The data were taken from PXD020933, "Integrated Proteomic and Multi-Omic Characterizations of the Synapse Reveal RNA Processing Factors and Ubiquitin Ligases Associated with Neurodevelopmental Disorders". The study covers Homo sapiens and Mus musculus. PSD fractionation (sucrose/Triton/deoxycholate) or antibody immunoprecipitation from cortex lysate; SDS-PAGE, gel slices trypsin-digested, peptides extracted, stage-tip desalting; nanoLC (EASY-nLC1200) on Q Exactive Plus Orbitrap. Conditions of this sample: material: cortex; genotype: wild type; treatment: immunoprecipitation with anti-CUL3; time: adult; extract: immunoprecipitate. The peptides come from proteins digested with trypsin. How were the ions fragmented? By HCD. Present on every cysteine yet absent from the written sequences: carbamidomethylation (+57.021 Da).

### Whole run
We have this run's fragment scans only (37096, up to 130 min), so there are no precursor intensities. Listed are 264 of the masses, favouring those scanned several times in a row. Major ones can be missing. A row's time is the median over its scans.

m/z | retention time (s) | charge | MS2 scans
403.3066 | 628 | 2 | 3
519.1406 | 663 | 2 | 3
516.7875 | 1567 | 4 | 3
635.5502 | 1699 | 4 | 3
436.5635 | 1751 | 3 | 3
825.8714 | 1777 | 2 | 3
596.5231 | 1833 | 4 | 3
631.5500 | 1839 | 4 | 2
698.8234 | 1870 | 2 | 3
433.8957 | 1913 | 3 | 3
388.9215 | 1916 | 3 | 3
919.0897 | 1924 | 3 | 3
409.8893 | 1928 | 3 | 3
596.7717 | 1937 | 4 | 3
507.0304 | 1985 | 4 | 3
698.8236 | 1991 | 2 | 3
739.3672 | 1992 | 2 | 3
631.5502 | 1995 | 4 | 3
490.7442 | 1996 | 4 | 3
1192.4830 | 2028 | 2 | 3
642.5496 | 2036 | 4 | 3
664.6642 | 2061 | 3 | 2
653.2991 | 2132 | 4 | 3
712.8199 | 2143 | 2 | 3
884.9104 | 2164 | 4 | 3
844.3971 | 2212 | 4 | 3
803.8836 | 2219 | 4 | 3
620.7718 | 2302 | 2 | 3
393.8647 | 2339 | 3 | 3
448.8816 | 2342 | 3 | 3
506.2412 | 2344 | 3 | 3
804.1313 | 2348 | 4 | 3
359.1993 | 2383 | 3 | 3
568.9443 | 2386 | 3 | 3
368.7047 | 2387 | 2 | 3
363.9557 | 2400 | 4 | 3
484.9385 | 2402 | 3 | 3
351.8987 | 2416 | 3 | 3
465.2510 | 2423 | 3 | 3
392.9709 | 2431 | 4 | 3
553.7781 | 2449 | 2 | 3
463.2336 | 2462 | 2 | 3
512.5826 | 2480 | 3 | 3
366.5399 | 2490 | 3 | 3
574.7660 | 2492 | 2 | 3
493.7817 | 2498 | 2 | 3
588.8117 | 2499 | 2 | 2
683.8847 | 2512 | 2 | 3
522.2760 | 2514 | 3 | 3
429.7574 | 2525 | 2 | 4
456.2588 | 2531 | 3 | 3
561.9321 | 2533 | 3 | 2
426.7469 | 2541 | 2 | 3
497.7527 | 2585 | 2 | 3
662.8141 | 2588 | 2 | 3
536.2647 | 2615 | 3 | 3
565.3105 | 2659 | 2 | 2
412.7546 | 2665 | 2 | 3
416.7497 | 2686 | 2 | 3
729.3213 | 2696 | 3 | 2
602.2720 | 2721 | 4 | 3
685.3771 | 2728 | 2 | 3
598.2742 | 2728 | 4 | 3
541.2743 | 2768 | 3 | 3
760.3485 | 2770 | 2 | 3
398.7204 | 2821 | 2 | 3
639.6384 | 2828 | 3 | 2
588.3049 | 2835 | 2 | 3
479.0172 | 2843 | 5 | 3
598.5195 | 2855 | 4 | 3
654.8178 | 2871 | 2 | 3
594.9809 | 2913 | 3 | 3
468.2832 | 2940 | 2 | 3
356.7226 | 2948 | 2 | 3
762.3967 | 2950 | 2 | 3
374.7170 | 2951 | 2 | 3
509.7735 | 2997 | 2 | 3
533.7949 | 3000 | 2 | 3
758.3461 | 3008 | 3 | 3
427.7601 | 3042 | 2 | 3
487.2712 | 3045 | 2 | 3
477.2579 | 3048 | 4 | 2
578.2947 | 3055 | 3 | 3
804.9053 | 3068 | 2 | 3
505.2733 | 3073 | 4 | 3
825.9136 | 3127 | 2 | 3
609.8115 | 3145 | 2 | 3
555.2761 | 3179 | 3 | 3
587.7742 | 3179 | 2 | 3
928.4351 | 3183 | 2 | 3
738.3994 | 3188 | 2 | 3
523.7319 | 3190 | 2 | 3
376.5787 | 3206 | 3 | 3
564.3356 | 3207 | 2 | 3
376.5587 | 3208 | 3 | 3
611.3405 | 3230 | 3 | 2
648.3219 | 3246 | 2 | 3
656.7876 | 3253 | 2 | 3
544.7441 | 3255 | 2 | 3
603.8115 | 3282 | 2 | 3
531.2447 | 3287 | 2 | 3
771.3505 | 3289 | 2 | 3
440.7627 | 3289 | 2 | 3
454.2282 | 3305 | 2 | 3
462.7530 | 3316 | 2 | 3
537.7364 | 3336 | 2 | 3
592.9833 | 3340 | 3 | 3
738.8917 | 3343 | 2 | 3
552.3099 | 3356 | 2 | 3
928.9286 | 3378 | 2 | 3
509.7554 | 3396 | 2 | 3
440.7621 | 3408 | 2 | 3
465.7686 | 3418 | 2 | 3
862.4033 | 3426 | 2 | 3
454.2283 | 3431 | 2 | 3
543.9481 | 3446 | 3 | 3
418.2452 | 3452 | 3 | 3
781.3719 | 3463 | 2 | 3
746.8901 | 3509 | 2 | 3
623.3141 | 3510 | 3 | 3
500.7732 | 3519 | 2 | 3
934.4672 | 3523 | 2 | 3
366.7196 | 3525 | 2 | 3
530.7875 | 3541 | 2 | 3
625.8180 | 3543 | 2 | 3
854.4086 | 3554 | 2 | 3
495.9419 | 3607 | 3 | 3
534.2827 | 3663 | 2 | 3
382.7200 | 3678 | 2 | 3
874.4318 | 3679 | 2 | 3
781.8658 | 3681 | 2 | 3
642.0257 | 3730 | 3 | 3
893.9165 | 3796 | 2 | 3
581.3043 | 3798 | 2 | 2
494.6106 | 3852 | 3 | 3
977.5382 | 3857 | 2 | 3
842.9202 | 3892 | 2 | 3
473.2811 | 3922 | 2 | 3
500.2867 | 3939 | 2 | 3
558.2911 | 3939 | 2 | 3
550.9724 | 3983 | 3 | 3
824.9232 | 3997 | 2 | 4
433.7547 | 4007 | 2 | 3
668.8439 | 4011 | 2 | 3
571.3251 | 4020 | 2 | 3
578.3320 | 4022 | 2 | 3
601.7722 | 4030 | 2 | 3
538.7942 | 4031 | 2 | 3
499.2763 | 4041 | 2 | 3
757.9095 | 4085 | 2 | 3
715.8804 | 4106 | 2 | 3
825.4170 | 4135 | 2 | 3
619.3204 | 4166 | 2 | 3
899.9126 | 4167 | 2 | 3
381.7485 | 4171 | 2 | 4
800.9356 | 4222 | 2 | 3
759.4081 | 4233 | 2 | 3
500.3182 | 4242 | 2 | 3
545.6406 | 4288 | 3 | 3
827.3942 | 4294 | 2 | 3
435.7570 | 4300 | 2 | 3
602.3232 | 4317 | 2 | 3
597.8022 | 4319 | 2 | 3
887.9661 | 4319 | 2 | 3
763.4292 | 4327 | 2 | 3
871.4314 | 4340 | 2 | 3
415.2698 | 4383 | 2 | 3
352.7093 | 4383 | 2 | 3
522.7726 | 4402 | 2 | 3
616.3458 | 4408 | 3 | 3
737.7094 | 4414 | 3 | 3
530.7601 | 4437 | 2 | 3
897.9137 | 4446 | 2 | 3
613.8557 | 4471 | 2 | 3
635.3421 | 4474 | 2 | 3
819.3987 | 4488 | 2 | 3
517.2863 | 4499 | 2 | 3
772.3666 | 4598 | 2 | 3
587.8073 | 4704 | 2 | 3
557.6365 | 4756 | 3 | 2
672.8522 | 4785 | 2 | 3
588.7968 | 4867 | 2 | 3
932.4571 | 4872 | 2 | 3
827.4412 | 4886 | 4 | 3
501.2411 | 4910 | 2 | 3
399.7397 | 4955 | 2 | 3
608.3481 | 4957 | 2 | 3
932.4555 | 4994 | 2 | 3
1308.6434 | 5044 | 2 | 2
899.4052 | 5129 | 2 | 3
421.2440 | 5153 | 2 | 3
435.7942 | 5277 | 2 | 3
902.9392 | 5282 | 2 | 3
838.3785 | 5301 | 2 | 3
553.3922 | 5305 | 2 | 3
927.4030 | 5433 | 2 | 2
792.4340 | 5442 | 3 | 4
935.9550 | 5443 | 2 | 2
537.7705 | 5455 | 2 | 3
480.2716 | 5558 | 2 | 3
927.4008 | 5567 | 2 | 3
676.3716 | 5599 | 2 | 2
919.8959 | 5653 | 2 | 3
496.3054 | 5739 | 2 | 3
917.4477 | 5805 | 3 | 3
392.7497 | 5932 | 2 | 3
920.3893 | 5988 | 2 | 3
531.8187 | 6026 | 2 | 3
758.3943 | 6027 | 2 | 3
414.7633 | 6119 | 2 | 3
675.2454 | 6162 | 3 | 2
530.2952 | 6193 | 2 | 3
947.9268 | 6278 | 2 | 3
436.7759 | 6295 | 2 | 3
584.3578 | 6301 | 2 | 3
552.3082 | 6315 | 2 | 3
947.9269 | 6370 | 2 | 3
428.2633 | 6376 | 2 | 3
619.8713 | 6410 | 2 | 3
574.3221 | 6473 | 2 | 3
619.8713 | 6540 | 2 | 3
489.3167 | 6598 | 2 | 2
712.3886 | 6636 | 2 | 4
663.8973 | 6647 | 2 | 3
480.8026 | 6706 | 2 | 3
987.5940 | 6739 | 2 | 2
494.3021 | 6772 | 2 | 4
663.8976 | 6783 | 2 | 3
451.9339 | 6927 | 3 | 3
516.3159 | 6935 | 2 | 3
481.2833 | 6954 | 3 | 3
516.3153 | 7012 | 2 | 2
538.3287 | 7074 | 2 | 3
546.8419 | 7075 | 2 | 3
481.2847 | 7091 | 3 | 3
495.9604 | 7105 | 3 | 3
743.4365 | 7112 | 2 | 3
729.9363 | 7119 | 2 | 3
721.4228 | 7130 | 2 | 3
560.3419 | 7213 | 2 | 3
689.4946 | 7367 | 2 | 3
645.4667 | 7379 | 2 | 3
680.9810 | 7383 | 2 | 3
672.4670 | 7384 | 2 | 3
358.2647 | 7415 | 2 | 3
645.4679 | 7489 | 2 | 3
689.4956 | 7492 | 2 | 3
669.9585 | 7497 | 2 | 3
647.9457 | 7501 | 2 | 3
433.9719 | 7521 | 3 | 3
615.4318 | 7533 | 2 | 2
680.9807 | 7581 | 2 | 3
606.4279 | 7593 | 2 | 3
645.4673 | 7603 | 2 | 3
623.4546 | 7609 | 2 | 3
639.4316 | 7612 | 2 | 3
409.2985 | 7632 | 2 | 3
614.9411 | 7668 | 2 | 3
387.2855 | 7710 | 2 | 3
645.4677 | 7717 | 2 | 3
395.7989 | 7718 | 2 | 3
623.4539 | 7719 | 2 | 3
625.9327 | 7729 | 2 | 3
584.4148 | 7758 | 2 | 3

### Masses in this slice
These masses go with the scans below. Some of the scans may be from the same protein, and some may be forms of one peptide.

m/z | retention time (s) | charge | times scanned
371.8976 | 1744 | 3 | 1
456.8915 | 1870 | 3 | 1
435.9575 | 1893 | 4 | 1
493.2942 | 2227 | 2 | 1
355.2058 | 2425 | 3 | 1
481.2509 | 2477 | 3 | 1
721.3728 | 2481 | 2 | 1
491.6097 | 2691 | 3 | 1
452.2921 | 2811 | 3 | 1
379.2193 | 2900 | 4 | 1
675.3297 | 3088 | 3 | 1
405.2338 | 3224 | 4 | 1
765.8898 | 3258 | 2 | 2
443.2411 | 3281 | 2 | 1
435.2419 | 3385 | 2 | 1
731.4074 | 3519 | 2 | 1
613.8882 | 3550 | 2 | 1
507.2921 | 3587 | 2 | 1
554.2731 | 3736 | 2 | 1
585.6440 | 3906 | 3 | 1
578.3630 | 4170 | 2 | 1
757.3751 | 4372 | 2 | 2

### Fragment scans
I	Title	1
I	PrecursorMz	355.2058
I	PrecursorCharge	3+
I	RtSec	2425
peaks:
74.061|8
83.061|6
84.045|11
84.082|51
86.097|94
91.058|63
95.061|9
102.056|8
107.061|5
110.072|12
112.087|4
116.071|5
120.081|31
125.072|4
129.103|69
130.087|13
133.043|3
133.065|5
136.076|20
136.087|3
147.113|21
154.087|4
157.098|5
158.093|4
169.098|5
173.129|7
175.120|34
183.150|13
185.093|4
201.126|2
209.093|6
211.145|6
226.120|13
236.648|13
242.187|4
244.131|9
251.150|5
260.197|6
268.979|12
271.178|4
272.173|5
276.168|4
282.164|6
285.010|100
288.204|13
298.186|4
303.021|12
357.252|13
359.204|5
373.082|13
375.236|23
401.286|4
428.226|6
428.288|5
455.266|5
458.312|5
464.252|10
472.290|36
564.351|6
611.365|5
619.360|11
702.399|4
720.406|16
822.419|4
Best hit: IKFSCAPIK [almost certain]
Source protein: Neurabin-1 (Ppp1r9a, H3BJD6)
Interpreted peaks: 74.061 y1++, 84.082 imm K-NH3, 86.097 imm L/I, 120.081 imm F, 129.103 y1-H2O+, 130.087 y1-NH3+, 133.043 imm C(cam), 147.113 y1+, 242.187 b2+, 260.197 y2+, 357.252 y3+, 428.288 y4+, 822.419 y7+

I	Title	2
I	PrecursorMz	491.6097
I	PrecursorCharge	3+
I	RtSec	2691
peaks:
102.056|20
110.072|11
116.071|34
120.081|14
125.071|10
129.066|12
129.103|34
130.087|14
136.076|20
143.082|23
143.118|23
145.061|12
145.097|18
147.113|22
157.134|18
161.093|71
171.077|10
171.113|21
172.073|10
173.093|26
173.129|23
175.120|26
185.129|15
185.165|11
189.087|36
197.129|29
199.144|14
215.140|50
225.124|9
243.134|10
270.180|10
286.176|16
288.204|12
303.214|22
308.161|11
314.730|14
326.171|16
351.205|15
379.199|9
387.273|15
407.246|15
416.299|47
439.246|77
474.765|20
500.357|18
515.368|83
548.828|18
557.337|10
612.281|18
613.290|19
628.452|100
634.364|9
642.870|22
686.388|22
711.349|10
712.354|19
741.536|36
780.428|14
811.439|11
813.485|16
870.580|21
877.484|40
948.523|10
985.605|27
Best hit: TSGNQDEILVIRK [almost certain]
Source protein: Dynamin-1 (Dnm1, P39053)
Interpreted peaks: 102.056 imm E, 129.103 y1-H2O+, 130.087 y1-NH3+, 147.113 y1+, 161.093 a2+, 171.077 b2-H2O+, 189.087 b2+, 303.214 y2+, 314.730 y5++, 416.299 y3+, 515.368 y4+, 548.828 y9-NH3++, 557.337 y9++, 628.452 y5+, 642.870 y11++, 686.388 y12++, 741.536 y6+, 870.580 y7+, 985.605 y8+

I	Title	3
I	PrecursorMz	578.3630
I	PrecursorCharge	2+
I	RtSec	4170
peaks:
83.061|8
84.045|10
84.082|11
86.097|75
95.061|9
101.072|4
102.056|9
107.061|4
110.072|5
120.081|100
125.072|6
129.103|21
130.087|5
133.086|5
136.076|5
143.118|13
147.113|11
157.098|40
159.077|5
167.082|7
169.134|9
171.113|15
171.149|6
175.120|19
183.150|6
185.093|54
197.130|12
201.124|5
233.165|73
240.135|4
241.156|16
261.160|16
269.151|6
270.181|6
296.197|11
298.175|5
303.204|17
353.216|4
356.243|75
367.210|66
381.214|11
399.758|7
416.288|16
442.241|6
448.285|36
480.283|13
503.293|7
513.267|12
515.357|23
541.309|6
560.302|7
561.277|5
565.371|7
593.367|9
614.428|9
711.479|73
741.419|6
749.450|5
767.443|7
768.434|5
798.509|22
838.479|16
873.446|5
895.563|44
Best hit: FLPSPVVIK[Formyl]K [highly likely]
Source protein: Cullin-3 (Cul3, Q9JLV5)
Interpreted peaks: 84.082 imm K-NH3, 86.097 imm L/I, 120.081 imm F, 129.103 y1-H2O+, 130.087 y1-NH3+, 147.113 y1+, 157.098 internal PS-CO, 167.082 internal PS-H2O, 169.134 internal PV-CO, 185.093 internal PS, 197.130 internal PV, 233.165 a2+, 261.160 b2+, 270.181 internal IK[Formyl], 296.197 internal PVV, 298.175 internal LPS, 303.204 y2+, 356.243 y6++, 381.214 internal PSPV, 399.758 y7++, 416.288 y3+, 448.285 y8++, 480.283 internal PSPVV, 515.357 y4+, 565.371 internal PVVIK[Formyl], 593.367 internal PSPVVI, 614.428 y5+, 711.479 y6+, 798.509 y7+, 895.563 y8+

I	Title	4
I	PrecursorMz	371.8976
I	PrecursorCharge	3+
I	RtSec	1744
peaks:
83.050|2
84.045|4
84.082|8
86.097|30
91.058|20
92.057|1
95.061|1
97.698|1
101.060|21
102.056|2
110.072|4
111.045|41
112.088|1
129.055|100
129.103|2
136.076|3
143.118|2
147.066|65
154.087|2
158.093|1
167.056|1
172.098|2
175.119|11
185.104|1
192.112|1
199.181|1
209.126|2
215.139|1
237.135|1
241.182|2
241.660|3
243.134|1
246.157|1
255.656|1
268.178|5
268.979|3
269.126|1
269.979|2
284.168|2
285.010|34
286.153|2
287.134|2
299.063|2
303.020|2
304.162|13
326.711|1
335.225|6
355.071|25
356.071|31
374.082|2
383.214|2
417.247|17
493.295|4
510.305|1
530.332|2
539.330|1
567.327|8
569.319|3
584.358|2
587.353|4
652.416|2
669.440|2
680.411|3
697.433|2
Best hit: KRIEGLIER [almost certain]
Source protein: Cullin-3 (Cul3, Q9JLV5)
Interpreted peaks: 84.045 imm E-H2O, 84.082 imm K-NH3, 86.097 imm L/I, 102.056 imm E, 112.088 imm R-NH3, 158.093 y1-NH3+, 175.119 y1+, 209.126 y3++, 255.656 b4-NH3++, 268.178 b2-NH3+, 284.168 b5-NH3++, 286.153 y2-H2O+, 287.134 y2-NH3+, 304.162 y2+, 417.247 y3+, 493.295 y8++, 510.305 b4-NH3+, 530.332 y4+, 567.327 b5-NH3+, 584.358 b5+, 587.353 y5+, 669.440 a6+, 680.411 b6-NH3+, 697.433 b6+

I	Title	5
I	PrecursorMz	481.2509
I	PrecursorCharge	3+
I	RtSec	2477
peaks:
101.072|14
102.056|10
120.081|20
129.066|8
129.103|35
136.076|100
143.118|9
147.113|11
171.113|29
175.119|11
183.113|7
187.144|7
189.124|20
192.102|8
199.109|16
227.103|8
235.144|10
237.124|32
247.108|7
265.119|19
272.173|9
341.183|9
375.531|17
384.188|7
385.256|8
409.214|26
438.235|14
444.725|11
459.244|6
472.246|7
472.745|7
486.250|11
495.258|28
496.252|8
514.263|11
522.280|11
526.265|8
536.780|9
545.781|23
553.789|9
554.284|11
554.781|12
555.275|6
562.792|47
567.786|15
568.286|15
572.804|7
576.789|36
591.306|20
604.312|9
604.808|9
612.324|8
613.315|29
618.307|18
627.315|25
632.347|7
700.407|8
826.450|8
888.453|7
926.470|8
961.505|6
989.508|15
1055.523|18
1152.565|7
Best hit: TPEDRKVYTYVA [highly likely]
Source protein: Cullin-3 (Cul3, Q9JLV5)
Interpreted peaks: 102.056 imm E, 136.076 imm Y, 171.113 a2+, 189.124 y2+, 199.109 b2+, 486.250 b8-H2O++, 495.258 b8++, 536.780 b9-H2O++, 545.781 b9++, 613.315 y10-H2O++, 618.307 b10-H2O++, 627.315 b10++, 826.450 b7+, 989.508 b8+

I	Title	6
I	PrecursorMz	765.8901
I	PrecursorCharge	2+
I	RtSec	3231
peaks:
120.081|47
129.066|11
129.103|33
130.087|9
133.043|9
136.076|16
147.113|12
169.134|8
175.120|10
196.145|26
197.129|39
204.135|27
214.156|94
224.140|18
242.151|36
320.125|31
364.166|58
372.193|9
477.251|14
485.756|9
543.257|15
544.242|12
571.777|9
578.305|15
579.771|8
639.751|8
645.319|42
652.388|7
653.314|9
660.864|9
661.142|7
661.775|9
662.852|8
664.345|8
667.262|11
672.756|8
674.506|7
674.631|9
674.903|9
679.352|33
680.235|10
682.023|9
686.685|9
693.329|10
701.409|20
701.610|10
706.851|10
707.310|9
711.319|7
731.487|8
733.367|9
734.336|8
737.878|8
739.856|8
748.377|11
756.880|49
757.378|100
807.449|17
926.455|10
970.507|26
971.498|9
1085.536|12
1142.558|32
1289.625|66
Best hit: QIFGDYKTTICGK [almost certain]
Source protein: Myelin proteolipid protein (Plp1, P60202)
Interpreted peaks: 120.081 imm F, 129.103 y1-H2O+, 130.087 y1-NH3+, 133.043 imm C(cam), 136.076 imm Y, 147.113 y1+, 204.135 y2+, 214.156 a2+, 224.140 b2-H2O+, 242.151 b2+, 320.125 internal FGD, 364.166 y3+, 372.193 b3-NH3+, 477.251 y4+, 485.756 y8++, 543.257 b5-H2O+, 544.242 b5-NH3+, 571.777 y10++, 578.305 y5+, 645.319 y11++, 679.352 y6+, 707.310 b6-NH3+, 756.880 precursor-H2O++, 757.378 precursor-NH3++, 807.449 y7+, 970.507 y8+, 1085.536 y9+, 1142.558 y10+, 1289.625 y11+

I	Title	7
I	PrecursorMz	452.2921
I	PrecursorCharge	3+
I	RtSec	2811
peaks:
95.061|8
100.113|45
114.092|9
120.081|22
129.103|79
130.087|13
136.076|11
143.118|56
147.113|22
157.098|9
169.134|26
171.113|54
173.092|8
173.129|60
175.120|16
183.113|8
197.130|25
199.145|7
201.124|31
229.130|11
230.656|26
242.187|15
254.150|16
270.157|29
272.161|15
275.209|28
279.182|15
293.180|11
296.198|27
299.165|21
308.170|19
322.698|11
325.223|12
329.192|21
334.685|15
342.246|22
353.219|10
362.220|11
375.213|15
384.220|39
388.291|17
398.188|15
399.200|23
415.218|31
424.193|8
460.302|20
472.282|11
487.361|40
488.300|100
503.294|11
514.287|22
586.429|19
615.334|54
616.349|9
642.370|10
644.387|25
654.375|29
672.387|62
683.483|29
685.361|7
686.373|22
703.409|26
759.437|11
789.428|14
Best hit: ARFLPSPVVIKK [almost certain]
Source protein: Cullin-3 (Cul3, Q9JLV5)
Interpreted peaks: 120.081 imm F, 129.103 y1-H2O+, 130.087 y1-NH3+, 147.113 y1+, 275.209 y2+, 293.180 b5++, 296.198 internal PVV, 342.246 y6++, 375.213 b3+, 388.291 y3+, 460.302 a4+, 487.361 y4+, 488.300 b4+, 586.429 y5+, 644.387 a6+, 654.375 b6-H2O+, 672.387 b6+, 683.483 y6+

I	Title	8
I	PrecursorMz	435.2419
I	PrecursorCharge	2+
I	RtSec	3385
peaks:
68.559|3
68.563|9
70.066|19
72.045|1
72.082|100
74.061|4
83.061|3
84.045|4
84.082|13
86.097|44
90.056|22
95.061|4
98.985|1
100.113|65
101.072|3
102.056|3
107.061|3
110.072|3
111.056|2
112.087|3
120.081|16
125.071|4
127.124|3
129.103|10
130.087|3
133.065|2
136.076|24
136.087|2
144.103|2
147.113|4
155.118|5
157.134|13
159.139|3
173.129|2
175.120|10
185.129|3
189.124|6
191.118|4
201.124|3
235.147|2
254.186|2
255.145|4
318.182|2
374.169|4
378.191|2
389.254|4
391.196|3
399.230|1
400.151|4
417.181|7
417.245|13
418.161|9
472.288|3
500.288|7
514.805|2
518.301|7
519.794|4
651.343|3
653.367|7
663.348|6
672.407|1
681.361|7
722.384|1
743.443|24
Compared with scan 5, the neutral mass is about 572.26 Da lighter. Shared peaks include that scan's y2+. Shifted by that mass: scan 5's b7+ to 254.186 (b2+ here), b8+ to 417.245 (b3+ here).
Best hit: [Delta:H(2)C(2)]-KVYTYVA [highly likely]
Source protein: Cullin-3 (Cul3, Q9JLV5)
Interpreted peaks: 72.045 y1-H2O+, 72.082 imm V, 74.061 imm T, 84.082 imm K-NH3, 90.056 y1+, 127.124 a1+, 136.076 imm Y, 155.118 b1+, 189.124 y2+, 254.186 b2+, 389.254 a3+, 417.245 b3+, 500.288 b4-H2O+, 518.301 b4+, 653.367 a5+, 663.348 b5-H2O+, 681.361 b5+

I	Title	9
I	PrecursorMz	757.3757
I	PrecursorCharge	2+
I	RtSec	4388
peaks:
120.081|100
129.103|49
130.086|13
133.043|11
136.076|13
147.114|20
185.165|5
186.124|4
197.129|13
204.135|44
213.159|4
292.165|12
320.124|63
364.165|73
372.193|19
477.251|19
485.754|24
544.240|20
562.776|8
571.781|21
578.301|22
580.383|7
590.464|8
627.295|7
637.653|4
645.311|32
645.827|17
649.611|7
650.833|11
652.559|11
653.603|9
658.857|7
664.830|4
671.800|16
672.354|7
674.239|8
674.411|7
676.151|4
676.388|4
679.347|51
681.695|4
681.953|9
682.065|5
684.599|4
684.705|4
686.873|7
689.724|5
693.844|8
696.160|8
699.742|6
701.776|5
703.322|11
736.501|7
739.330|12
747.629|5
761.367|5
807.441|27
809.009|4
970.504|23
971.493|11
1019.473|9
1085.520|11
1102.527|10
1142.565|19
Against scan 6, the neutral mass is about 17.03 Da lighter. Shared peaks include scan 6's y5+, y6+, y7+, y8+, y8++, y10+, y10++ and y11++.
Best hit: [Gln->pyro-Glu]-QIFGDYKTTICGK [almost certain]
Source protein: Myelin proteolipid protein (Plp1, P60202)
Interpreted peaks: 120.081 imm F, 129.103 y1-H2O+, 130.086 y1-NH3+, 133.043 imm C(cam), 136.076 imm Y, 147.114 y1+, 186.124 y2-H2O+, 197.129 a2+, 204.135 y2+, 292.165 internal YK, 320.124 internal FGD, 364.165 y3+, 372.193 b3+, 477.251 y4+, 485.754 y8++, 544.240 b5+, 562.776 y10-H2O++, 571.781 y10++, 578.301 y5+, 645.311 y11++, 679.347 y6+, 807.441 y7+, 970.504 y8+, 1142.565 y10+

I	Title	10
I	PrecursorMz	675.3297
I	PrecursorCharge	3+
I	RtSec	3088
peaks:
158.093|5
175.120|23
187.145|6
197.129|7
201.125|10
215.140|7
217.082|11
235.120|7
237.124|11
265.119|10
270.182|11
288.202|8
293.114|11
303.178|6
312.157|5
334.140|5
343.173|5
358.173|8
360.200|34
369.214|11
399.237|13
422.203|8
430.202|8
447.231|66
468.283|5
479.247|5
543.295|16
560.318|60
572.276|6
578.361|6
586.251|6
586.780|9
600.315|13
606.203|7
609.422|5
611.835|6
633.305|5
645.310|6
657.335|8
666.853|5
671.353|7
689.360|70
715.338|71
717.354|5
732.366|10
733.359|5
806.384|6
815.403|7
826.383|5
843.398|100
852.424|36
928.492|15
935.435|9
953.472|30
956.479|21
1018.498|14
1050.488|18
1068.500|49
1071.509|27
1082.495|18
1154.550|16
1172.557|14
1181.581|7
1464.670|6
Best hit: RIEGSGDQIDTYELSGGAR [almost certain]
Source protein: Dynamin-1 (Dnm1, P39053)
Interpreted peaks: 158.093 y1-NH3+, 175.120 y1+, 201.125 internal LS, 217.082 internal DT, 237.124 internal TY-CO, 265.119 internal TY, 293.114 internal YE, 303.178 y3+, 343.173 y4-NH3+, 358.173 b7++, 360.200 y4+, 399.237 b3+, 422.203 b8++, 430.202 y5-NH3+, 447.231 y5+, 543.295 b5+, 560.318 y6+, 586.780 b11++, 600.315 b6+, 671.353 y7-H2O+, 689.360 y7+, 715.338 b7+, 815.403 a8+, 843.398 b8+, 852.424 y8+, 928.492 a9+, 953.472 y9+, 956.479 b9+, 1050.488 y10-H2O+, 1068.500 y10+, 1071.509 b10+, 1154.550 b11-H2O+, 1172.557 b11+, 1181.581 y11+, 1464.670 b13+

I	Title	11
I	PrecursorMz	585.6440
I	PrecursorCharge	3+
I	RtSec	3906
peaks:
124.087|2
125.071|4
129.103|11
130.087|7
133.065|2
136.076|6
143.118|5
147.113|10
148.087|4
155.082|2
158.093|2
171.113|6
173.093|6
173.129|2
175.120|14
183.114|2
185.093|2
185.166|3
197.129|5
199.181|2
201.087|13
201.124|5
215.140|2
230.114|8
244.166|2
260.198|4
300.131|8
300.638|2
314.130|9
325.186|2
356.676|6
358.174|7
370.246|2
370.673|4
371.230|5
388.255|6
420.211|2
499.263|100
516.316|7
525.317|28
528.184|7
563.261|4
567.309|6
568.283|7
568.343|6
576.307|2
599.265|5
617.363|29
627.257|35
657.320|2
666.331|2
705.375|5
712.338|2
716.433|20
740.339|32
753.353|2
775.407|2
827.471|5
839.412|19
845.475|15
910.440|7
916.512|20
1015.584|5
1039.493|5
Best hit: M[Oxidation]Q[Deamidated]HNVLVAEVTQQLK [about even]; or M[Oxidation]QHN[Deamidated]VLVAEVTQQLK [about even]
Localization is not certain.
Source protein: Cullin-3 (Cul3, Q9JLV5)
Interpreted peaks, taking the likeliest candidate: 129.103 y1-H2O+, 130.087 y1-NH3+, 143.118 internal VA-CO, 147.113 y1+, 171.113 internal VA, 173.093 internal AE-CO, 173.129 internal VT-CO, 183.114 internal VT-H2O, 201.087 internal AE, 201.124 internal VT, 230.114 internal TQ, 260.198 y2+, 314.130 b5++, 358.174 internal TQQ, 370.246 y3-H2O+, 370.673 b6++, 371.230 y3-NH3+, 388.255 y3+, 420.211 b7++, 516.316 y4+, 528.184 b4+, 563.261 b5-CH4SO+, 599.265 a5+, 617.363 y5+, 627.257 b5+, 716.433 y6+, 740.339 b6+, 775.407 b7-CH4SO+, 827.471 y7-H2O+, 839.412 b7+, 845.475 y7+, 910.440 b8+, 916.512 y8+, 1015.584 y9+, 1039.493 b9+

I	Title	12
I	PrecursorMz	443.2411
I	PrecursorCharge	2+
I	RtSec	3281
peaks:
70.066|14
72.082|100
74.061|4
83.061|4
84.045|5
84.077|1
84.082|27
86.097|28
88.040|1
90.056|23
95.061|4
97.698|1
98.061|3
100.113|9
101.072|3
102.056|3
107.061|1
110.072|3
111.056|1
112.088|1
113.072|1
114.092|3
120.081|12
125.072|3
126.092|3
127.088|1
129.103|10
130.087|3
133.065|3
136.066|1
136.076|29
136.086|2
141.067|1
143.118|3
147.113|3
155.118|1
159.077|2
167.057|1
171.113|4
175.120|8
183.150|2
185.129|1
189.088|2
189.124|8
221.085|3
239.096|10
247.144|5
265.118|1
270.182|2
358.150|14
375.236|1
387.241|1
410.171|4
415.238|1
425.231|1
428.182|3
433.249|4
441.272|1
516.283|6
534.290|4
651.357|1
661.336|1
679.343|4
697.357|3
Relative to scan 8, the neutral mass is about 16.00 Da heavier. Shared peaks include that scan's y1+ and y2+. Shifted by that mass: that scan's b1+ to 171.113, b2+ to 270.182, b3+ to 433.249, b4+ to 534.290, b5+ to 697.357.
Best hit: [Acetyl]-KVYTYVA [more likely than not]
Source protein: Cullin-3 (Cul3, Q9JLV5), if the peptide is right
Interpreted peaks: 72.082 imm V, 74.061 imm T, 84.082 imm K-NH3, 90.056 y1+, 136.076 imm Y, 143.118 a1+, 171.113 b1+, 189.124 y2+, 265.118 internal YT, 270.182 b2+, 410.171 internal YTY-H2O, 415.238 b3-H2O+, 428.182 internal YTY, 433.249 b3+, 516.283 b4-H2O+, 534.290 b4+, 679.343 b5-H2O+, 697.357 b5+

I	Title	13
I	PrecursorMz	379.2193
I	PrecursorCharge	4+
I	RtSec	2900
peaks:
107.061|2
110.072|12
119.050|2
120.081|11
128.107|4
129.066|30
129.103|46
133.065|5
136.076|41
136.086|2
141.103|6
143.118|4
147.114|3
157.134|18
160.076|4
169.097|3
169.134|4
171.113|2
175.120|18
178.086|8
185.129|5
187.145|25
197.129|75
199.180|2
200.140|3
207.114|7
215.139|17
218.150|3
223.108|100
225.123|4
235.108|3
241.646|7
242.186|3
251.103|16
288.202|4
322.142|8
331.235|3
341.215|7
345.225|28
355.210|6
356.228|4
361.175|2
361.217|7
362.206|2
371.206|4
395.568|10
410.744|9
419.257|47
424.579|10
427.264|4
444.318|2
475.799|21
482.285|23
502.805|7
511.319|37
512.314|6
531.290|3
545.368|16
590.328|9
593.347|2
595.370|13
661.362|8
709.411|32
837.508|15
Best hit: EISYAIKNIHGIR [almost certain]
Source protein: Dynamin-1 (Dnm1, P39053) (or a close relative)
Interpreted peaks: 110.072 imm H, 136.076 imm Y, 143.118 internal GI-CO, 157.134 internal AI-CO, 171.113 internal GI, 175.120 y1+, 185.129 internal AI, 207.114 internal YA-CO, 215.139 a2+, 223.108 internal SY-CO, 225.123 b2-H2O+, 235.108 internal YA, 241.646 y4++, 242.186 internal IK, 251.103 internal SY, 288.202 y2+, 322.142 internal SYA, 341.215 y9+++, 345.225 y3+, 355.210 y6++, 356.228 internal IKN, 395.568 y10+++, 410.744 y7-NH3++, 419.257 y7++, 424.579 y11+++, 427.264 internal AIKN, 475.799 y8++, 482.285 y4+, 502.805 y9-NH3++, 511.319 y9++, 595.370 y5+, 661.362 b12-H2O++, 709.411 y6+, 837.508 y7+

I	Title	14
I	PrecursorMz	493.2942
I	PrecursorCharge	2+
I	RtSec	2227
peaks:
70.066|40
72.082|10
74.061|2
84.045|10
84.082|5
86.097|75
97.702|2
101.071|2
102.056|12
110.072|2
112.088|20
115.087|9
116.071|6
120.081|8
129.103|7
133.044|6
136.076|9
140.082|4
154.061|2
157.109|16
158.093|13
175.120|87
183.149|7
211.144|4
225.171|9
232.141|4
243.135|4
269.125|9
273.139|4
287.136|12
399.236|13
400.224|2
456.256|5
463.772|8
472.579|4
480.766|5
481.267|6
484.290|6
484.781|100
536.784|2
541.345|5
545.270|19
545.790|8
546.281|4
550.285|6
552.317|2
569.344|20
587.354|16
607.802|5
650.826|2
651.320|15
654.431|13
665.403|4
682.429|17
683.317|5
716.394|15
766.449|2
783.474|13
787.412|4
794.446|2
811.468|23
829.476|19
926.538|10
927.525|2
Against scan 4, the neutral mass is about 128.10 Da lighter. Shared peaks include scan 4's y1+ and y5+. Moved by the same mass: scan 4's b5+ to 456.256 (b4+ here), b6+ to 569.344 (b5+ here).
Best hit: RIEGLIER [almost certain]
Source protein: Cullin-3 (Cul3, Q9JLV5)
Interpreted peaks: 84.045 imm E-H2O, 86.097 imm L/I, 102.056 imm E, 112.088 imm R-NH3, 157.109 y1-H2O+, 158.093 y1-NH3+, 175.120 y1+, 243.135 internal IE, 287.136 y2-NH3+, 399.236 b3+, 400.224 y3-NH3+, 456.256 b4+, 484.290 precursor-H2O++, 484.781 precursor-NH3++, 541.345 a5+, 552.317 b5-NH3+, 569.344 b5+, 587.354 y5+, 654.431 a6+, 665.403 b6-NH3+, 682.429 b6+, 716.394 y6+, 783.474 a7+, 794.446 b7-NH3+, 811.468 b7+, 829.476 y7+

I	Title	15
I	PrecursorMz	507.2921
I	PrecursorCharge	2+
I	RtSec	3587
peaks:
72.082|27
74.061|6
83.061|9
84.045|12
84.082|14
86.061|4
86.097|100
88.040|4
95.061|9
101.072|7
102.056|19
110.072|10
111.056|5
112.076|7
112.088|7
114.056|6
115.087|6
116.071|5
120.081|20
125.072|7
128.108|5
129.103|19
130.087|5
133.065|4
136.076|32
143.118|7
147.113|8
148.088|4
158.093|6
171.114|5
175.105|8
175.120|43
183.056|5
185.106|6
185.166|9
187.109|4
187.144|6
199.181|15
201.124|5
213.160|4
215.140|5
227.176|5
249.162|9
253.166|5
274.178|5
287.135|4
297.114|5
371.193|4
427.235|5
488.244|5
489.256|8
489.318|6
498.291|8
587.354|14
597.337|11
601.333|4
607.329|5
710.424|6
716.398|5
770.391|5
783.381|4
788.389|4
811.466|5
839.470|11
Against scan 14, this peptide measures about 28.00 Da heavier. Recurring here: that scan's y1+, y5+ and y6+. Moved by the same mass: scan 14's b3+ to 427.235, b5+ to 597.337, b6+ to 710.424, b7+ to 839.470.
Best hit: [Formyl]-RIEGLIER [more likely than not]
Source protein: Cullin-3 (Cul3, Q9JLV5), if the peptide is right
Interpreted peaks: 84.045 imm E-H2O, 86.097 imm L/I, 102.056 imm E, 112.088 imm R-NH3, 158.093 y1-NH3+, 175.120 y1+, 185.106 b1+, 287.135 y2-NH3+, 427.235 b3+, 498.291 precursor-H2O++, 587.354 y5+, 597.337 b5+, 710.424 b6+, 716.398 y6+, 811.466 y7-H2O+, 839.470 b7+

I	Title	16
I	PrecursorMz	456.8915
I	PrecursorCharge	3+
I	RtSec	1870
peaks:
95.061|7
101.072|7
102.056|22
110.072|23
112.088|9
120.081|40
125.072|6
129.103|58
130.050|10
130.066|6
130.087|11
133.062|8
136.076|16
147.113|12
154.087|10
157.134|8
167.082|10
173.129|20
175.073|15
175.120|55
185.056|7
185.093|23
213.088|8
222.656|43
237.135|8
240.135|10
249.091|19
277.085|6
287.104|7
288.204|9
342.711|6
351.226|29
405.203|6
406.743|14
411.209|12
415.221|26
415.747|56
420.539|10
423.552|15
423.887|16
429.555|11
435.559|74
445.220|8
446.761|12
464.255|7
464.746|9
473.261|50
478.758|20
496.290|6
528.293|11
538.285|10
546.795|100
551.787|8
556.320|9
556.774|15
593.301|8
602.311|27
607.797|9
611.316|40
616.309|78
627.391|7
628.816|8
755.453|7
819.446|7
Best hit: M[Oxidation]EFDEKELRR [almost certain]
Source protein: Dynamin-1 (Dnm1, P39053)
Interpreted peaks: 102.056 imm E, 112.088 imm R-NH3, 120.081 imm F, 175.120 y1+, 213.088 b2-CH4SO+, 222.656 y3++, 249.091 a2+, 277.085 b2+, 342.711 y5-NH3++, 351.226 y5++, 406.743 y6-H2O++, 415.747 y6++, 435.559 precursor-CH4SO+++, 464.255 y7-H2O++, 464.746 y7-NH3++, 473.261 y7++, 538.285 y8-NH3++, 546.795 y8++, 556.320 y4-NH3+, 602.311 y9-H2O++, 611.316 y9++

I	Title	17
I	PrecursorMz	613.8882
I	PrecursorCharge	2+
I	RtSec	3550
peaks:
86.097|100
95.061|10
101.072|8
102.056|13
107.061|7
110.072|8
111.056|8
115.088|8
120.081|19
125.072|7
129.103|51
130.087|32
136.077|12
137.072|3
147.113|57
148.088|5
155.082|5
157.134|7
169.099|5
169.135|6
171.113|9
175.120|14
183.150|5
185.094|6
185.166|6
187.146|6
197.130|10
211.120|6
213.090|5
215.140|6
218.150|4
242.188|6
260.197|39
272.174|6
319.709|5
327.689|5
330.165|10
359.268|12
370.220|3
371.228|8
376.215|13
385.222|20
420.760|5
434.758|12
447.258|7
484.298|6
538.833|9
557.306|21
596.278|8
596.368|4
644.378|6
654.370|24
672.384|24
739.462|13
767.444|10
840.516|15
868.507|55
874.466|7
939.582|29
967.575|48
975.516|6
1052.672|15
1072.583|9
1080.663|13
Against scan 7, the neutral mass is about 128.09 Da lighter. Shared peaks include scan 7's b6+ and y1+. Moved by the same mass: scan 7's y3+ to 260.197 (y2+ here), y4+ to 359.268 (y3+ here).
Best hit: ARFLPSPVVIK [almost certain]
Source protein: Cullin-3 (Cul3, Q9JLV5)
Interpreted peaks: 86.097 imm L/I, 120.081 imm F, 129.103 y1-H2O+, 130.087 y1-NH3+, 147.113 y1+, 169.135 internal PV-CO, 185.094 internal PS, 197.130 internal PV, 211.120 b2-NH3+, 242.188 y2-H2O+, 260.197 y2+, 327.689 b6-H2O++, 359.268 y3+, 376.215 b7-H2O++, 385.222 b7++, 434.758 b8++, 654.370 b6-H2O+, 672.384 b6+, 840.516 a8+, 868.507 b8+, 939.582 a9+, 967.575 b9+, 1052.672 a10+, 1080.663 b10+

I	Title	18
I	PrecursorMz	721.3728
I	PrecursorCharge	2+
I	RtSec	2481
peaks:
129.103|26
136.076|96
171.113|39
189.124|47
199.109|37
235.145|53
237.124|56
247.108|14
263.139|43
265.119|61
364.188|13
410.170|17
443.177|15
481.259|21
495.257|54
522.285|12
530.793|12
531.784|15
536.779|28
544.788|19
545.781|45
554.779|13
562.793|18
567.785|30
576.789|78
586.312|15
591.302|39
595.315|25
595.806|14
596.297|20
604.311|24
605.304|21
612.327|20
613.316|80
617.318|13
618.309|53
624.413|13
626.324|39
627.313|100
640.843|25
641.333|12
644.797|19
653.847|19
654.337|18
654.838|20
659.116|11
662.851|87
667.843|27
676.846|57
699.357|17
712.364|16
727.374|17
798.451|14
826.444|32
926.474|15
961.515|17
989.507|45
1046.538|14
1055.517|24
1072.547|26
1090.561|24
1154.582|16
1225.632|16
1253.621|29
Same neutral mass as scan 5, at another charge and at about the same time. The peaks in common include scan 5's b2+, b7+, b8+, b8++, b9++, b10++ and y2+.
Best hit: TPEDRKVYTYVA [almost certain]
Source protein: Cullin-3 (Cul3, Q9JLV5)
Interpreted peaks: 136.076 imm Y, 171.113 a2+, 189.124 y2+, 199.109 b2+, 235.145 internal VY-CO, 237.124 internal YT-CO, 247.108 internal YT-H2O, 263.139 internal VY, 265.119 internal YT, 364.188 b6++, 443.177 b4+, 495.257 b8++, 536.779 b9-H2O++, 545.781 b9++, 613.316 y10-H2O++, 618.309 b10-H2O++, 626.324 internal PEDRK, 627.313 b10++, 667.843 b11-H2O++, 676.846 b11++, 712.364 precursor-H2O++, 727.374 b6+, 798.451 a7+, 826.444 b7+, 961.515 a8+, 989.507 b8+, 1072.547 b9-H2O+, 1090.561 b9+, 1225.632 y10-H2O+, 1253.621 b10+

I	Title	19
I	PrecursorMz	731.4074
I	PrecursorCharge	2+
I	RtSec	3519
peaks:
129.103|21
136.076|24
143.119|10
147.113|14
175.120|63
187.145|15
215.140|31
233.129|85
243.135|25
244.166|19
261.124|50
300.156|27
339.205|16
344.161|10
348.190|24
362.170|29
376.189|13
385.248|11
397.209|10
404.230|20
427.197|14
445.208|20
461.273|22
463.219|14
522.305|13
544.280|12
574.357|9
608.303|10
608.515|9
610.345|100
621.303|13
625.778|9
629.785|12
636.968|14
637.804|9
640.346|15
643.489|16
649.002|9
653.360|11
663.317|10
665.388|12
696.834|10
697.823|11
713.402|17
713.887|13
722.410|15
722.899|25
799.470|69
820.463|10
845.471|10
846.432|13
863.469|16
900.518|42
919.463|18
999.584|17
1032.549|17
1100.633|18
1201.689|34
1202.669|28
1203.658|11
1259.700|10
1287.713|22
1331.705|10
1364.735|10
Best hit: IEGLIEREYLAR [highly likely]
Source protein: Cullin-3 (Cul3, Q9JLV5)
Interpreted peaks: 136.076 imm Y, 175.120 y1+, 215.140 a2+, 243.135 b2+, 300.156 b3+, 404.230 y6++, 522.305 y4+, 610.345 y10++, 722.410 precursor-H2O++, 722.899 precursor-NH3++, 919.463 y7-NH3+, 1032.549 y8-NH3+, 1331.705 y11-NH3+

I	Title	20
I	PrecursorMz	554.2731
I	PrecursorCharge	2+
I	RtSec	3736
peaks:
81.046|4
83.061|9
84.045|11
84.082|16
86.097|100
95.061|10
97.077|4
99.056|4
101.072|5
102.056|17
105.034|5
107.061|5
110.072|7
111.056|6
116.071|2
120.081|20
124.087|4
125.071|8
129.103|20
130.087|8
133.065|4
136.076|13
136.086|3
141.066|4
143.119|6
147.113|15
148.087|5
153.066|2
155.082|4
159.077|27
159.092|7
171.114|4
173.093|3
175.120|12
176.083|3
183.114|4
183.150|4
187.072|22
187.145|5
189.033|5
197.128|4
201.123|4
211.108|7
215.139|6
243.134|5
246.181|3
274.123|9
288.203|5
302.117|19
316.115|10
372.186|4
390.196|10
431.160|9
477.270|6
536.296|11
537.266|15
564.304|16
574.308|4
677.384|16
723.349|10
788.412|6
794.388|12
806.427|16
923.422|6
Best hit: [Formyl]-CIELSSGSVK [highly likely]
Source protein: Sodium/potassium-transporting ATPase subunit alpha-3 (Atp1a3, Q6PIC6)
Interpreted peaks: 84.045 imm E-H2O, 84.082 imm K-NH3, 86.097 imm L/I, 102.056 imm E, 129.103 y1-H2O+, 130.087 y1-NH3+, 147.113 y1+, 189.033 b1+, 246.181 y2+, 274.123 a2+, 302.117 b2+, 431.160 b3+, 477.270 y5+, 564.304 y6+, 677.384 y7+, 788.412 y8-H2O+, 806.427 y8+

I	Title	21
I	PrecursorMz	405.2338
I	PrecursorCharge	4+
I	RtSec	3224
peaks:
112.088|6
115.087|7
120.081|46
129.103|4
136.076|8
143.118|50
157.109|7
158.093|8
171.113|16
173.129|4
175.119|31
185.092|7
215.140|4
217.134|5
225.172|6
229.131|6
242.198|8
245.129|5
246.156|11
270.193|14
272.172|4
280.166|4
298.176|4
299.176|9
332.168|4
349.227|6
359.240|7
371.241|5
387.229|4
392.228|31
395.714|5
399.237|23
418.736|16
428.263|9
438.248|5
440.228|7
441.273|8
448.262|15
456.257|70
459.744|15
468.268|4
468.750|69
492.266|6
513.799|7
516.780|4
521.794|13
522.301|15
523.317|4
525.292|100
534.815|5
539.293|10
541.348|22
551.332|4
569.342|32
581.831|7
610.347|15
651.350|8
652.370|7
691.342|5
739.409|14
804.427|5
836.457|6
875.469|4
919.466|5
Relative to scan 19, this peptide measures about 156.11 Da heavier. Shared peaks include that scan's y1+, y4+ and y10++. Moved by the same mass: scan 19's b2+ to 399.237 (b3+ here), b3+ to 456.257 (b4+ here).
Best hit: RIEGLIEREYLAR [almost certain]
Source protein: Cullin-3 (Cul3, Q9JLV5)
Interpreted peaks: 112.088 imm R-NH3, 136.076 imm Y, 143.118 internal GL-CO, 157.109 y1-H2O+, 158.093 y1-NH3+, 171.113 internal GL, 175.119 y1+, 229.131 y2-NH3+, 242.198 a2+, 246.156 y2+, 270.193 b2+, 359.240 y3+, 371.241 a3+, 395.714 y6-NH3++, 399.237 b3+, 428.263 a4+, 438.248 b4-H2O+, 456.257 b4+, 459.744 y7-H2O++, 468.750 y7++, 516.780 y8-NH3++, 522.301 y4+, 525.292 y8++, 541.348 a5+, 551.332 b5-H2O+, 569.342 b5+, 581.831 y9++, 610.347 y10++, 651.350 y5+, 919.466 y7-NH3+

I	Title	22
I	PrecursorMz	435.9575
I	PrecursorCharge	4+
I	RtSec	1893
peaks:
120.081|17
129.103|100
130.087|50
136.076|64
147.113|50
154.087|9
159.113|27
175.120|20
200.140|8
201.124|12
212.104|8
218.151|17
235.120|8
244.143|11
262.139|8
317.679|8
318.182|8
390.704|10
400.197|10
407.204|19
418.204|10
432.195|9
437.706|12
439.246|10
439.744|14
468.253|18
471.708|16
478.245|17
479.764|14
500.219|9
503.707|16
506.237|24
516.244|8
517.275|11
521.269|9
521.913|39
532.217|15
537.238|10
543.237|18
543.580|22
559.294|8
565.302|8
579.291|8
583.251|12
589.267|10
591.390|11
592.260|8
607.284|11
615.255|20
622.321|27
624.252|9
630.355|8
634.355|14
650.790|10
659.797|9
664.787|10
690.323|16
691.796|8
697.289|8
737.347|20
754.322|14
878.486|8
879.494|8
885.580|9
Best hit: ISRFDTM[Oxidation]HDGPSYAK [almost certain]
Source protein: Neurabin-1 (Ppp1r9a, H3BJD6)
Interpreted peaks: 120.081 imm F, 129.103 y1-H2O+, 130.087 y1-NH3+, 136.076 imm Y, 147.113 y1+, 200.140 y2-H2O+, 201.124 b2+, 218.151 y2+, 437.706 y8++, 468.253 y4+, 506.237 internal SRFD, 543.237 y14+++, 565.302 y5+, 622.321 y6+, 737.347 y7+

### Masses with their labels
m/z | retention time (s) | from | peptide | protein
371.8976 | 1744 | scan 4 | KRIEGLIER | Cul3
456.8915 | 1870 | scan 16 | M[Oxidation]EFDEKELRR | Dnm1
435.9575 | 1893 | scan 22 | ISRFDTM[Oxidation]HDGPSYAK | Ppp1r9a
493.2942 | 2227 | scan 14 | RIEGLIER | Cul3
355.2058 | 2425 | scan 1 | IKFSCAPIK | Ppp1r9a
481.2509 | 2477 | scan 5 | TPEDRKVYTYVA | Cul3
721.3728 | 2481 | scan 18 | TPEDRKVYTYVA | Cul3
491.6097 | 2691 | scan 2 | TSGNQDEILVIRK | Dnm1
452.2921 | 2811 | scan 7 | ARFLPSPVVIKK | Cul3
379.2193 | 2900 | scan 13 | EISYAIKNIHGIR | Dnm1 (or a close relative)
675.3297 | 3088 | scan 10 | RIEGSGDQIDTYELSGGAR | Dnm1
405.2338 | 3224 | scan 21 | RIEGLIEREYLAR | Cul3
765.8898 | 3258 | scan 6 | QIFGDYKTTICGK | Plp1
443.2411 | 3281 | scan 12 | [Acetyl]-KVYTYVA (uncertain) | Cul3, if the peptide is right
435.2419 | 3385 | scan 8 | [Delta:H(2)C(2)]-KVYTYVA | Cul3
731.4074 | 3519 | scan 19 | IEGLIEREYLAR | Cul3
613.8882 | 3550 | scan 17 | ARFLPSPVVIK | Cul3
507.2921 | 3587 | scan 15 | [Formyl]-RIEGLIER (uncertain) | Cul3, if the peptide is right
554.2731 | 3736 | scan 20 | [Formyl]-CIELSSGSVK | Atp1a3
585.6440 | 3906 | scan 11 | M[Oxidation]Q[Deamidated]HNVLVAEVTQQLK (site uncertain) | Cul3
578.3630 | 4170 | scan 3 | FLPSPVVIK[Formyl]K | Cul3
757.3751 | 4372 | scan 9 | [Gln->pyro-Glu]-QIFGDYKTTICGK | Plp1

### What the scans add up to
- Scans 1 and 22: 2 peptides of Neurabin-1 (Ppp1r9a, H3BJD6). These scans cover residues 124-138 and 458-466 of its 1292 residues.
- Scans 2, 10, 13 and 16: 4 peptides of Dynamin-1 (Dnm1, P39053). These scans cover residues 343-361, 377-399 and 511-523 of its 867 residues. 1 of the peptides could also come from a close relative.
- Scans 3, 4, 5, 7, 8, 11, 14, 17, 18, 19 and 21: 10 peptides of Cullin-3 (Cul3, Q9JLV5). These scans cover residues 717-768 of its 768 residues. Scans 12 and 15 may belong here too.